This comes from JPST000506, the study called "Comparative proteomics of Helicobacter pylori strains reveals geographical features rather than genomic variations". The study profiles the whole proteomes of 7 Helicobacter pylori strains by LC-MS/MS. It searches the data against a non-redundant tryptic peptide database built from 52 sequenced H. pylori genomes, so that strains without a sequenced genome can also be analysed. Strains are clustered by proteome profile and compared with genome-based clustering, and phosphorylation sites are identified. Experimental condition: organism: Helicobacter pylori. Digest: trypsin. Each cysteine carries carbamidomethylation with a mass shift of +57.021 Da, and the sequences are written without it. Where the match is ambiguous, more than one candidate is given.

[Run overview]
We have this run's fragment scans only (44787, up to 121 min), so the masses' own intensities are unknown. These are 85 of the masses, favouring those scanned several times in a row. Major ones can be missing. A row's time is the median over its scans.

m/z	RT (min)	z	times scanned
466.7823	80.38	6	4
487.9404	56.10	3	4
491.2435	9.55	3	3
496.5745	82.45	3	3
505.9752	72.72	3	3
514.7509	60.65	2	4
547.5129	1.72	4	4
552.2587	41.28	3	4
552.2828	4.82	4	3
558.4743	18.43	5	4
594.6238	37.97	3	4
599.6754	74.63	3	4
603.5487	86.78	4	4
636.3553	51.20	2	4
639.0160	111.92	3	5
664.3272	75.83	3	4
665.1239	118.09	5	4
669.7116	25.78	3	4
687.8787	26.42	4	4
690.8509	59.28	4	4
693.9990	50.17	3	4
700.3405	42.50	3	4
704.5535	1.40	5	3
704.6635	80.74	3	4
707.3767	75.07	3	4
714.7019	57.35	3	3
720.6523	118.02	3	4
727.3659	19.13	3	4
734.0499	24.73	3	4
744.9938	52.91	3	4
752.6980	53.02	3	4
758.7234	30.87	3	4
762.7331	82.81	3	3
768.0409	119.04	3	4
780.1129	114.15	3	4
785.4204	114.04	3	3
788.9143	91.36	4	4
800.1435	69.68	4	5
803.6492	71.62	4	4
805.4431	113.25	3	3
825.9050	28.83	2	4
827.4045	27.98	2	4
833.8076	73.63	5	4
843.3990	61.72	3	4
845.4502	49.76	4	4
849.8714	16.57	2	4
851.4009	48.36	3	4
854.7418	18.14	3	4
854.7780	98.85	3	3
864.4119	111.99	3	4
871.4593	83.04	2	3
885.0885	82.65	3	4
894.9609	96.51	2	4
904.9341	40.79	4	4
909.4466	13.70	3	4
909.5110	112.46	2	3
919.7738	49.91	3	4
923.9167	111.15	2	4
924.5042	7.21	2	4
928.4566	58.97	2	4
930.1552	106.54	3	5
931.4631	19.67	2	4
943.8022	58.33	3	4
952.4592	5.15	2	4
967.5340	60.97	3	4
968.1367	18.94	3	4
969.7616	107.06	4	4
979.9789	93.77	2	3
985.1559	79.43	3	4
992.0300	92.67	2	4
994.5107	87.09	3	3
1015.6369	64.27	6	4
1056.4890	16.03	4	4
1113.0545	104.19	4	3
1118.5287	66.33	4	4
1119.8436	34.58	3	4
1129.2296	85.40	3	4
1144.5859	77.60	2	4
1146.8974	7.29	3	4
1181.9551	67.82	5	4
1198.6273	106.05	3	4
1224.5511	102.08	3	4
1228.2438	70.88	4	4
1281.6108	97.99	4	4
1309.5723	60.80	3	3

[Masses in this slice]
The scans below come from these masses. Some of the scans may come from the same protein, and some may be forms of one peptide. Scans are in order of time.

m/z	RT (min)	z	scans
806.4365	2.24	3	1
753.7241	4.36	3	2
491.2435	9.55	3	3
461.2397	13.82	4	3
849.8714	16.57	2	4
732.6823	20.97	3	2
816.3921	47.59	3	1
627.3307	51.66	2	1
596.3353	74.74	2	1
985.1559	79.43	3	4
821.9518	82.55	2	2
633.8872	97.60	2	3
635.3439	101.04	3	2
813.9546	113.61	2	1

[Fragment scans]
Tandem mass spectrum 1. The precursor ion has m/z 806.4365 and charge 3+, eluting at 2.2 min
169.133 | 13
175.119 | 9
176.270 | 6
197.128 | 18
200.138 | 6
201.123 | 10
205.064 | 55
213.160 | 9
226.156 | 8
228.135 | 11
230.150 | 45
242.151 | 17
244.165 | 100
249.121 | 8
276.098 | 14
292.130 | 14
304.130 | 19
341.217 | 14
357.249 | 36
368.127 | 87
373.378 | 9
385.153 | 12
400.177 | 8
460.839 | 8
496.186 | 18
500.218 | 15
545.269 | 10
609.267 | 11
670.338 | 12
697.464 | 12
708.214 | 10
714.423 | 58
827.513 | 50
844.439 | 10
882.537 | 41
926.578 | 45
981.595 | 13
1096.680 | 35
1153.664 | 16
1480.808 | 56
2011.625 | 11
Ion assignments: y2 (244.17) | y3 (357.25) | y6 (697.46) | y8 (882.54) | y9 (981.60) | y11 (1153.66) | y14 (1480.81) | b2 (205.06) | b3 (368.13) | b4 (496.19) | b5 (609.27) | y2-H2O (226.16) | b3-CH4SO (304.13) | b5-CH4SO (545.27) | int PV-CO (169.13) | int PV (197.13) | int QV-CO (200.14) | int VT (201.12) | int IV (213.16) | int QV (228.14) | int TK (230.15) | int QI (242.15) | int YQ (292.13) | int QIV (341.22) | int PVMGD (500.22)
Candidates, best first:
1. M[Oxidation]GYQIVTKPVMGDVNAIQVLPK (firm)

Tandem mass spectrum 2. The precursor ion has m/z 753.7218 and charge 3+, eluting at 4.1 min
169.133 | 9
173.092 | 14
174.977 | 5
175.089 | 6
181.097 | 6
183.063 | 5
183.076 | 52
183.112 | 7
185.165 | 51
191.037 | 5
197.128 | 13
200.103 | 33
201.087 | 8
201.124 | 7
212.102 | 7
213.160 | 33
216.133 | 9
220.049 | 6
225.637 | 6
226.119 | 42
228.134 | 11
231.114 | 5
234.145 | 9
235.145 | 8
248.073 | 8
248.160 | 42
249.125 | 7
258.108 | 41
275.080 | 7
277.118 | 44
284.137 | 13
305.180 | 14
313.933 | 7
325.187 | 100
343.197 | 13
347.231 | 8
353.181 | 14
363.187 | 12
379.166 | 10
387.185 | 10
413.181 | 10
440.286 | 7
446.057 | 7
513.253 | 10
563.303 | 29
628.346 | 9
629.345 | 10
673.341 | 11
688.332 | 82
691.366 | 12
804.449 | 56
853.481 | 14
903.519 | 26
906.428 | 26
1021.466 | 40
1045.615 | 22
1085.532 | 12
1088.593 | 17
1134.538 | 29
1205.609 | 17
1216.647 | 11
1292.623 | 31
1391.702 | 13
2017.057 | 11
Ion assignments: y2 (248.16) | y3 (363.19) | y5 (563.30) | y6 (691.37) | y7 (804.45) | y8 (903.52) | y10 (1088.59) | y11 (1216.65) | b2 (201.09) | b3 (258.11) | b2-H2O (183.08) | b4-H2O (353.18) | b10-H2O^2+ (513.25) | a2 (173.09)
Candidates, best first:
1. EAGILTSSHFQNAVIQSIDTK (good)

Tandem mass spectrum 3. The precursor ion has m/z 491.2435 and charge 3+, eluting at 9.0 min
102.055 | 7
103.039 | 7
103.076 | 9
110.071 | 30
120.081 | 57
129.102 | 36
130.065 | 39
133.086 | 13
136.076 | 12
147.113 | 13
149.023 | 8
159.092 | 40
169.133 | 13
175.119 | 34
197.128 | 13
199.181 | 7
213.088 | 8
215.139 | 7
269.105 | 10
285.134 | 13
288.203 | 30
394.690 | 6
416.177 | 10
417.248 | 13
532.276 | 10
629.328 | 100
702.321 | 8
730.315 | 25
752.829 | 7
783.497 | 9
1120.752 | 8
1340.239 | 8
Ion assignments: y1 (175.12) | y2 (288.20) | y3 (417.25) | y4 (532.28) | y5 (629.33) | b2 (285.13) | b3 (416.18) | b5 (730.32) | a5 (702.32) | int PD (213.09) | immonium E (102.06) | immonium H (110.07) | immonium F (120.08) | immonium W (159.09)
Candidates, best first:
1. FHMQWLPDELR (firm)

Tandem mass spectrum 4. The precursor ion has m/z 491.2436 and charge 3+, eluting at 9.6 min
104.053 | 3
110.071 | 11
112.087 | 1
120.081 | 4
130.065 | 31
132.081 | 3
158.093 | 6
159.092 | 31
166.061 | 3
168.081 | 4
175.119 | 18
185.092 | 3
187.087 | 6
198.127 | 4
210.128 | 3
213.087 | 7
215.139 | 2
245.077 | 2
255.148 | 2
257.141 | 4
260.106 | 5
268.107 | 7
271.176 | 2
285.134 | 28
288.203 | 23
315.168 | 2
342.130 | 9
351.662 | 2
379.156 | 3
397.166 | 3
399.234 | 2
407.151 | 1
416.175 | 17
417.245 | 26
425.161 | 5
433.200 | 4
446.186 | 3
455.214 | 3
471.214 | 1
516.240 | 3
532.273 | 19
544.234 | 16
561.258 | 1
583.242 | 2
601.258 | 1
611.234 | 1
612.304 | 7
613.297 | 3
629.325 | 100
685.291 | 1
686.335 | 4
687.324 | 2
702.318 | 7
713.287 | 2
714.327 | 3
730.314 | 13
The same precursor as scan 3. The peaks in common include scan 3's b2, b3, b5, y1, y2, y3, y4 and y5.
Ion assignments: y1 (175.12) | y2 (288.20) | y3 (417.25) | y4 (532.27) | y5 (629.33) | y5^2+ (315.17) | b2 (285.13) | b3 (416.18) | b4 (544.23) | b5 (730.31) | y1-NH3 (158.09) | y2-NH3 (271.18) | y3-H2O (399.23) | y5-NH3 (612.30) | b5-NH3 (713.29) | a2 (257.14) | a4 (516.24) | a5 (702.32) | int PD-CO (185.09) | int PD (213.09) | int DE (245.08) | int MQ (260.11) | int PDE (342.13) | int HMQ (397.17) | int MQW (446.19) | int LPDE (455.21) | int HMQW (583.24) | immonium M (104.05) | immonium H (110.07) | immonium R-NH3 (112.09) | immonium F (120.08) | immonium W (159.09)
Candidates, best first:
1. FHMQWLPDELR (firm)

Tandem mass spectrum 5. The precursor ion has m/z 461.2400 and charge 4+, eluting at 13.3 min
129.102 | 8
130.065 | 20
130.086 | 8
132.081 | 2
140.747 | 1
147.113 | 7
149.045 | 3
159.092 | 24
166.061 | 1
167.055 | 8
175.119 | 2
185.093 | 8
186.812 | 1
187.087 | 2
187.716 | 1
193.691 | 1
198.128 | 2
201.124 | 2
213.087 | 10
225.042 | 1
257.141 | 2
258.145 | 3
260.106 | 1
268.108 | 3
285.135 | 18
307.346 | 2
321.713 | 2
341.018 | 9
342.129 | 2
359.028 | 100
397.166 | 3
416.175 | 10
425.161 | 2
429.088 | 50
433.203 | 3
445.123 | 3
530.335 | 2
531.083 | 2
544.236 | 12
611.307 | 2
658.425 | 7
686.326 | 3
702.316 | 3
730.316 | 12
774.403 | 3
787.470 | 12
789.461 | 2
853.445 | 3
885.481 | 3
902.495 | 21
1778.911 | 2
Compared with scan 4, this peptide measures about 370.22 Da heavier. Recurring here: that scan's b2, b3, b4 and b5. Shifted by that mass: that scan's y2 to 658.43 (y5 here), y3 to 787.47 (y6 here), y4 to 902.50 (y7 here).
Ion assignments: y1 (147.11) | y5 (658.43) | y6 (787.47) | y7 (902.50) | b2 (285.14) | b3 (416.18) | b4 (544.24) | b5 (730.32) | y1-H2O (129.10) | y1-NH3 (130.09) | y2-H2O (258.15) | a2 (257.14) | a5 (702.32) | int PDE (342.13) | int HMQ (397.17) | immonium W (159.09)
Candidates, best first:
1. FHMQWLPDELRIEK (firm)

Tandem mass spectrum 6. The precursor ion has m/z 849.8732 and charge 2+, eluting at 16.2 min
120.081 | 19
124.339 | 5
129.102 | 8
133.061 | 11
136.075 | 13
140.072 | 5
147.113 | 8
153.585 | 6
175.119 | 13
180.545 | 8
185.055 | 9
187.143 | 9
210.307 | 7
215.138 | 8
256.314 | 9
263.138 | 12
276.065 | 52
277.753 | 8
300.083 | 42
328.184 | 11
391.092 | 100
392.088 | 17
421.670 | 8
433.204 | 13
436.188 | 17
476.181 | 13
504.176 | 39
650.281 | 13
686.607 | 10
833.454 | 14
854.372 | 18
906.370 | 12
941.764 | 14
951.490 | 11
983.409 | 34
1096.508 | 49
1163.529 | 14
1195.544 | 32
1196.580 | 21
Ion assignments: y1 (147.11) | y3 (436.19) | y5 (650.28) | y7 (854.37) | y8 (983.41) | y9 (1096.51) | b2 (276.07) | b3 (391.09) | b4 (504.18) | y1-H2O (129.10) | a4 (476.18) | immonium F (120.08)
Candidates, best first:
1. DCDIVIEGFVDCEK (firm)

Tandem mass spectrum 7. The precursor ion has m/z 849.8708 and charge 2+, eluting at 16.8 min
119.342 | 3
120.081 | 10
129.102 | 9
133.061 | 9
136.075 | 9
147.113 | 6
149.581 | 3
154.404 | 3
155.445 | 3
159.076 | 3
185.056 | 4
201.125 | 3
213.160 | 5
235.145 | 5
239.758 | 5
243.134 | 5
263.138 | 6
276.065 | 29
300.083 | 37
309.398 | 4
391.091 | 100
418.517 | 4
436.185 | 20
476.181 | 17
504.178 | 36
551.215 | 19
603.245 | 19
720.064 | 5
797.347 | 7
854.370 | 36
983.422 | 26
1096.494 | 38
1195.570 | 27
Same precursor as scan 6. The peaks in common include scan 6's b2, b3, b4, y1, y3, y7, y8 and y9.
Ion assignments: y1 (147.11) | y3 (436.19) | y4 (551.22) | y6 (797.35) | y7 (854.37) | y8 (983.42) | y9 (1096.49) | y10 (1195.57) | b2 (276.07) | b3 (391.09) | b4 (504.18) | b5 (603.25) | y1-H2O (129.10) | a4 (476.18) | int IV (213.16) | int IE (243.13) | immonium F (120.08)
Candidates, best first:
1. DCDIVIEGFVDCEK (firm)

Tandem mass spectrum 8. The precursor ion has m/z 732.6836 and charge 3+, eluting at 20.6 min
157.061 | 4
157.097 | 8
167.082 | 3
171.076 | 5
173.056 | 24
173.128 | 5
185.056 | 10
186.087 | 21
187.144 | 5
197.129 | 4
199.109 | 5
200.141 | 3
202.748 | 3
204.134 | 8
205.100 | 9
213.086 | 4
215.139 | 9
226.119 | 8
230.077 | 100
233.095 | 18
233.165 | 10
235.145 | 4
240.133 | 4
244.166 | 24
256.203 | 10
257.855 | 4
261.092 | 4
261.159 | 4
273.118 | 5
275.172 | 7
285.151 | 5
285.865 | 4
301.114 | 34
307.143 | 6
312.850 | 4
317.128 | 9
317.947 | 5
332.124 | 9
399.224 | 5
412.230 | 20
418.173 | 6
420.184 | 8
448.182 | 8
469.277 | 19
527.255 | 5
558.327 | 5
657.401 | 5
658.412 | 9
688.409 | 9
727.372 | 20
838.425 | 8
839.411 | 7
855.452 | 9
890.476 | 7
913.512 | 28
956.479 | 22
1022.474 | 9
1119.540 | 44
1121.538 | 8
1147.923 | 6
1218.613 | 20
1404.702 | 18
Ion assignments: y2 (275.17) | y3 (412.23) | y4 (527.26) | y6 (727.37) | y8 (956.48) | y9 (1119.54) | y10 (1218.61) | b2 (173.06) | b3 (230.08) | b4 (301.11) | b5 (448.18) | a4 (273.12) | int GQ (186.09) | int IT-CO (187.14) | int IT-H2O (197.13) | int TM-CO (205.10) | int IT (215.14) | int TM (233.10) | int FI-CO (233.17) | int FI (261.16) | int MGQ (317.13) | int TMGQ (418.17)
Candidates, best first:
1. DGGAFITMGQVYTQSLDHQK (firm)

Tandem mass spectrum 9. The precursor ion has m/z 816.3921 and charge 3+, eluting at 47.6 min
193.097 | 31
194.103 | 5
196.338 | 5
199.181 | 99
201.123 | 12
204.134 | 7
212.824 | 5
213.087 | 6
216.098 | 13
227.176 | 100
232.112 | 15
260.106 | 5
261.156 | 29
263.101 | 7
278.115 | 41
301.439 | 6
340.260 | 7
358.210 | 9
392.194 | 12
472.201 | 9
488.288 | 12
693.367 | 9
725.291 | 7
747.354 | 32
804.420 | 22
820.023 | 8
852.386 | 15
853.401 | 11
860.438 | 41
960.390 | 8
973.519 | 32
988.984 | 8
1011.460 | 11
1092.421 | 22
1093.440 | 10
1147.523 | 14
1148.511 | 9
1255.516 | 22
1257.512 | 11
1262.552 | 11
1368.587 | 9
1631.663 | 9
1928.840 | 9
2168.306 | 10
Ion assignments: y2 (204.13) | y3 (261.16) | y4 (392.19) | y8 (852.39) | y11 (1147.52) | y12 (1262.55) | b2 (227.18) | b3 (340.26) | a2 (199.18) | int AMG (260.11)
Candidates, best first:
1. ILISQ[Deamidated]GICDALDHASPEYAMGGK (fair)
2. ILISQGICDALDHASPEYAMGGK picked at isotope +1 (speculative)
Either deamidation, or the instrument picked a heavier isotope.

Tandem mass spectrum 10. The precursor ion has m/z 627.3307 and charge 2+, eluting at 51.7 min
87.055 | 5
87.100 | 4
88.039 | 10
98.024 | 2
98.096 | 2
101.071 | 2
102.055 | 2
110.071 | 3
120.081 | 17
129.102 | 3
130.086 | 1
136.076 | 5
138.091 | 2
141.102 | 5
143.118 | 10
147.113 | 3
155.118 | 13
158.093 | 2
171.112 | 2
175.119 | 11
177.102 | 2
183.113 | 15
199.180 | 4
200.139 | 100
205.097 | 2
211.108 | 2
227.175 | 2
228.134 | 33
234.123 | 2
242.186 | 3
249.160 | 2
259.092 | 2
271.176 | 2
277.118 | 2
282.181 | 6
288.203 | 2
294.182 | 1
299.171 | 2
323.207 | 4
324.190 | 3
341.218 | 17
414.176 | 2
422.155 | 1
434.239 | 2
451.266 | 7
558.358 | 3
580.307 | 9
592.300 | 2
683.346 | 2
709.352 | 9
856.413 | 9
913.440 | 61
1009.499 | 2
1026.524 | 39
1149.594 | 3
Ion assignments: y1 (175.12) | y2 (288.20) | y3 (451.27) | y4 (580.31) | y5 (709.35) | y6 (856.41) | y7 (913.44) | y8 (1026.52) | b2 (228.13) | b3 (341.22) | y1-NH3 (158.09) | y2-NH3 (271.18) | y3-NH3 (434.24) | y8-NH3 (1009.50) | b2-NH3 (211.11) | b3-H2O (323.21) | b3-NH3 (324.19) | a1 (87.06) | a2 (200.14) | int LG-CO (143.12) | int LG (171.11) | int GF-CO (177.10) | int LL-CO (199.18) | int GF (205.10) | int LL (227.18) | int EE (259.09) | int FE (277.12) | int EEY (422.16) | immonium E (102.06) | immonium F (120.08) | immonium Y (136.08)
Candidates, best first:
1. NLLGFEEYLR (firm)

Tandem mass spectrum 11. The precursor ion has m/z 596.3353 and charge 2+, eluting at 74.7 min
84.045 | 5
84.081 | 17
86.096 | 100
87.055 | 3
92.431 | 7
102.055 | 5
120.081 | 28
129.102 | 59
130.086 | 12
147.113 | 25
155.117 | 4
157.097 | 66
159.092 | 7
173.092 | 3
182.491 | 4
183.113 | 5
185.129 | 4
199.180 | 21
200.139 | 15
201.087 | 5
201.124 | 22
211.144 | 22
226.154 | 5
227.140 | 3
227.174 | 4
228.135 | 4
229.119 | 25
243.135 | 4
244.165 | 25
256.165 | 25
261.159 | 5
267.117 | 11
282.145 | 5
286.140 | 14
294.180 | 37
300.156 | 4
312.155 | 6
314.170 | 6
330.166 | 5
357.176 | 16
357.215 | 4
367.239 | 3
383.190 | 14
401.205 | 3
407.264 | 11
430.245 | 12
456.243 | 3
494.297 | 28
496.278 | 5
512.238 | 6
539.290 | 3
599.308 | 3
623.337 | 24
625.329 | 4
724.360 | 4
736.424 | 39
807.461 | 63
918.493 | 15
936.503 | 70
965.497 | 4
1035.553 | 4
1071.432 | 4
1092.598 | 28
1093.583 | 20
Ion assignments: y1 (147.11) | y2 (294.18) | y3 (407.26) | y4 (494.30) | y5 (623.34) | y6 (736.42) | y7 (807.46) | y8 (936.50) | y10 (1092.60) | b2 (157.10) | b3 (256.17) | b5 (456.24) | y1-NH3 (130.09) | y8-H2O (918.49) | a2 (129.10) | int EA-CO (173.09) | int SL-H2O (183.11) | int AL (185.13) | int EA (201.09) | int SL (201.12) | int VE (229.12) | int LE (243.14) | int LF (261.16) | int VEA-H2O (282.15) | int GVE (286.14) | int VEA (300.16) | int LES-H2O (312.16) | int EAL (314.17) | int LES (330.17) | int GVEA (357.18) | int ALES (401.21) | immonium E-H2O (84.05) | immonium K-NH3 (84.08) | immonium L/I (86.10) | immonium E (102.06) | immonium F (120.08)
Candidates, best first:
1. VGVEALESLFK (firm)

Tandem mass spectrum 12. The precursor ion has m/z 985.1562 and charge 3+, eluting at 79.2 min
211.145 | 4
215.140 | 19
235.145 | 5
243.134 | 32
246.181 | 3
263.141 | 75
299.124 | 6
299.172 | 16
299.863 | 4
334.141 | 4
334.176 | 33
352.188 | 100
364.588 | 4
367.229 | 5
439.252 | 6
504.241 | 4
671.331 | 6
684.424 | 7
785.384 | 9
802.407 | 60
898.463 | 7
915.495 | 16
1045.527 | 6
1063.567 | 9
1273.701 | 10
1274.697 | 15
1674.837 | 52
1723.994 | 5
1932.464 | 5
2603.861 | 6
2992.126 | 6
Ion assignments: y2 (246.18) | y6 (684.42) | y9 (1063.57) | y11 (1273.70) | b2 (243.13) | a2 (215.14) | y11 13C (1274.70)
Candidates, best first:
1. LELEGPFGDHTGYYTPIESYPVLEVK (tentative)

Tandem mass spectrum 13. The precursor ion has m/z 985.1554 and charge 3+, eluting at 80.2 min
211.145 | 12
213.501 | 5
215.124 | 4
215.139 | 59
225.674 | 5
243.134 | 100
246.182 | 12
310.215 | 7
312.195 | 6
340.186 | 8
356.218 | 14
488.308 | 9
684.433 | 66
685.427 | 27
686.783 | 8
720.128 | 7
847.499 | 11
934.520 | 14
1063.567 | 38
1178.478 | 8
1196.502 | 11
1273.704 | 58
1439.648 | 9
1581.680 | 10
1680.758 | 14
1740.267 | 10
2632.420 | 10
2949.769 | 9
Ion assignments: y2 (246.18) | y4 (488.31) | y6 (684.43) | y7 (847.50) | y8 (934.52) | y9 (1063.57) | y11 (1273.70) | b2 (243.13) | b3 (356.22) | b15 (1680.76) | a2 (215.14) | int PI (211.15) | int PVL (310.22) | int PIE (340.19)
Candidates, best first:
1. LELEGPFGDHTGYYTPIESYPVLEVK (good)

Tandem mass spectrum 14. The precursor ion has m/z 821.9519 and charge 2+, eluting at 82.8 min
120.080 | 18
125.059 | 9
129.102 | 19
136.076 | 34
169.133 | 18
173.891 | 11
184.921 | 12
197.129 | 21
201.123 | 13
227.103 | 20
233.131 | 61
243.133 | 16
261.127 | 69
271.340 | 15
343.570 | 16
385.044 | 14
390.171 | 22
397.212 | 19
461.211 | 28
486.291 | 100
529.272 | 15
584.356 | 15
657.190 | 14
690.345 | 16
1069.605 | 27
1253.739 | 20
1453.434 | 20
Ion assignments: y4 (486.29) | y9 (1069.61) | y11 (1253.74) | b2 (261.13) | b3 (390.17) | b4 (461.21) | y1-H2O (129.10) | b2-CH4SO (197.13) | b4-CH4SO (397.21) | a2 (233.13) | int PE (227.10) | int LE (243.13)
Candidates, best first:
1. M[Oxidation]LEALLELEVPEIK (good)

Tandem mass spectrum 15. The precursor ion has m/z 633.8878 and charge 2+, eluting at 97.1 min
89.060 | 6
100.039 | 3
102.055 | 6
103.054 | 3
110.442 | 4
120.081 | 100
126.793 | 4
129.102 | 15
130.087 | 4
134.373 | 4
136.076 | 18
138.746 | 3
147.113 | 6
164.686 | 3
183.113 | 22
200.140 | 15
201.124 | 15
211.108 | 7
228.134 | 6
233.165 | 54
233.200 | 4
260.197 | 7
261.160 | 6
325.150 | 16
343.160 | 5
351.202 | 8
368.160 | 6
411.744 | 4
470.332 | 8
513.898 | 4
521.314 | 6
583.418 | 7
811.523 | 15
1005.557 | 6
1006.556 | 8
Ion assignments: y1 (147.11) | y2 (260.20) | y4 (470.33) | y5 (583.42) | y7 (811.52) | b3 (343.16) | y1-H2O (129.10) | y1-NH3 (130.09) | b2-H2O (211.11) | b3-H2O (325.15) | a1 (102.06) | a2 (201.12)
Candidates, best first:
1. EVNLLDLPILK (firm)

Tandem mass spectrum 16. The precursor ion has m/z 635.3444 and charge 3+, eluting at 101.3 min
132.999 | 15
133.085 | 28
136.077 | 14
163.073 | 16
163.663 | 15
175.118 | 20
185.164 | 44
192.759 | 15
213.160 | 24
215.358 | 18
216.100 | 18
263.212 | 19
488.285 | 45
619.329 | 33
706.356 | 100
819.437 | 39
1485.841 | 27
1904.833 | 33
Ion assignments: y1 (175.12) | y4 (488.29) | y5 (619.33) | y6 (706.36) | y7 (819.44) | b2 (213.16) | a2 (185.16) | int SAG (216.10)
Candidates, best first:
1. IVSAGELVSSAALSMALER (good)

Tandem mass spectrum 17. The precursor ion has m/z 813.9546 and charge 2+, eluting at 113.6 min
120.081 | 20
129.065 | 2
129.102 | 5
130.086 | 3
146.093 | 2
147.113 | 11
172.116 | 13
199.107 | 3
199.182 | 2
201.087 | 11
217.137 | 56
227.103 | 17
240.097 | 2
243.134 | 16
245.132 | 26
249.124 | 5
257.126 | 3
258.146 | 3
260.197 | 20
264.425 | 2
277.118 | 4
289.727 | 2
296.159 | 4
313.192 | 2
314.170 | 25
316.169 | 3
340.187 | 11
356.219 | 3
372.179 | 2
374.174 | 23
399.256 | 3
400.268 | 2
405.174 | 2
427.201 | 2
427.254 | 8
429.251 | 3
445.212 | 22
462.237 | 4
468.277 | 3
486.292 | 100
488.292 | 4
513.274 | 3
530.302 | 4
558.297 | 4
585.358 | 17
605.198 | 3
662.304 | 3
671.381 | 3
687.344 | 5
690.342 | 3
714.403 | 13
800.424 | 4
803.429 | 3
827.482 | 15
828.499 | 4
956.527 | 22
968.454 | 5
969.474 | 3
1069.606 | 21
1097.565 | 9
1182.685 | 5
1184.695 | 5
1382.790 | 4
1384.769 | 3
Relative to scan 14, the neutral mass is about 15.99 Da lighter. Shared peaks include scan 14's y4 and y9. Shifted by that mass: scan 14's b2 to 245.13, b3 to 374.17, b4 to 445.21.
Ion assignments: y1 (147.11) | y2 (260.20) | y4 (486.29) | y5 (585.36) | y6 (714.40) | y7 (827.48) | y8 (956.53) | y9 (1069.61) | y10 (1182.69) | y12 (1382.79) | b2 (245.13) | b3 (374.17) | b4 (445.21) | b5 (558.30) | b6 (671.38) | b7 (800.42) | y1-H2O (129.10) | y1-NH3 (130.09) | y4-H2O (468.28) | b4-H2O (427.20) | a2 (217.14) | a5 (530.30) | int PE-CO (199.11) | int EA (201.09) | int PE (227.10) | int LE (243.13) | int LEA-H2O (296.16) | int LEA (314.17) | int PEI (340.19) | int LLE (356.22) | int ELE (372.18) | int LEAL (427.25)
Candidates, best first:
1. MLEALLELEVPEIK (firm)

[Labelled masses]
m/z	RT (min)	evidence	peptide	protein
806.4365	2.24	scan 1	M[Oxidation]GYQIVTKPVMGDVNAIQVLPK	Glutathione hydrolase proenzyme (A0AB36S269)
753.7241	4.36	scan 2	EAGILTSSHFQNAVIQSIDTK	Aspartokinase (A0AAE7APJ8)
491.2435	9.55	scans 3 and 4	FHMQWLPDELR	Glutathione hydrolase proenzyme (A0AB36S269)
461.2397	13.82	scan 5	FHMQWLPDELRIEK	Glutathione hydrolase proenzyme (A0AB36S269)
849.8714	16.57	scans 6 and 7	DCDIVIEGFVDCEK	Menaquinone biosynthesis decarboxylase (A0A7K1P194) (or a close relative)
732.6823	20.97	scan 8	DGGAFITMGQVYTQSLDHQK	a variant or close relative of Menaquinone biosynthesis decarboxylase (A0A7K1P194)
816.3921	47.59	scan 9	ILISQ[Deamidated]GICDALDHASPEYAMGGK (uncertain)	Menaquinone biosynthesis decarboxylase (A0A7K1P194)
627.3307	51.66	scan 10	NLLGFEEYLR	Menaquinone biosynthesis decarboxylase (A0A7K1P194)
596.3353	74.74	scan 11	VGVEALESLFK	nusA
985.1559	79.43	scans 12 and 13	LELEGPFGDHTGYYTPIESYPVLEVK	Menaquinone biosynthesis decarboxylase (A0A7K1P194)
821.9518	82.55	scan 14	M[Oxidation]LEALLELEVPEIK	nusA
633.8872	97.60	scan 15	EVNLLDLPILK	Menaquinone biosynthesis decarboxylase (A0A7K1P194)
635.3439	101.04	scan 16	IVSAGELVSSAALSMALER	a variant or close relative of Aspartokinase (A0AAE7APJ8)
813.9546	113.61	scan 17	MLEALLELEVPEIK	nusA

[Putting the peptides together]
- Scans 1, 3, 4 and 5: 3 peptides of Glutathione hydrolase proenzyme (BB468_06750, A0AB36S269). These scans cover residues 503-516 and 530-551 of its 567 residues.
- Scans 2 and 16: 2 peptides of Aspartokinase (HK440_06825, A0AAE7APJ8) or of its close relatives.
- Scans 6, 7, 8, 9, 10, 13 and 15: 6 peptides of Menaquinone biosynthesis decarboxylase (F7218_05905, A0A7K1P194) or of its close relatives. Scan 12 may belong here too.
- Scans 11, 14 and 17: 2 peptides of Transcription termination/antitermination protein NusA (nusA, A0A4Y4XEX8). These scans cover residues 207-220 and 384-394 of its 395 residues.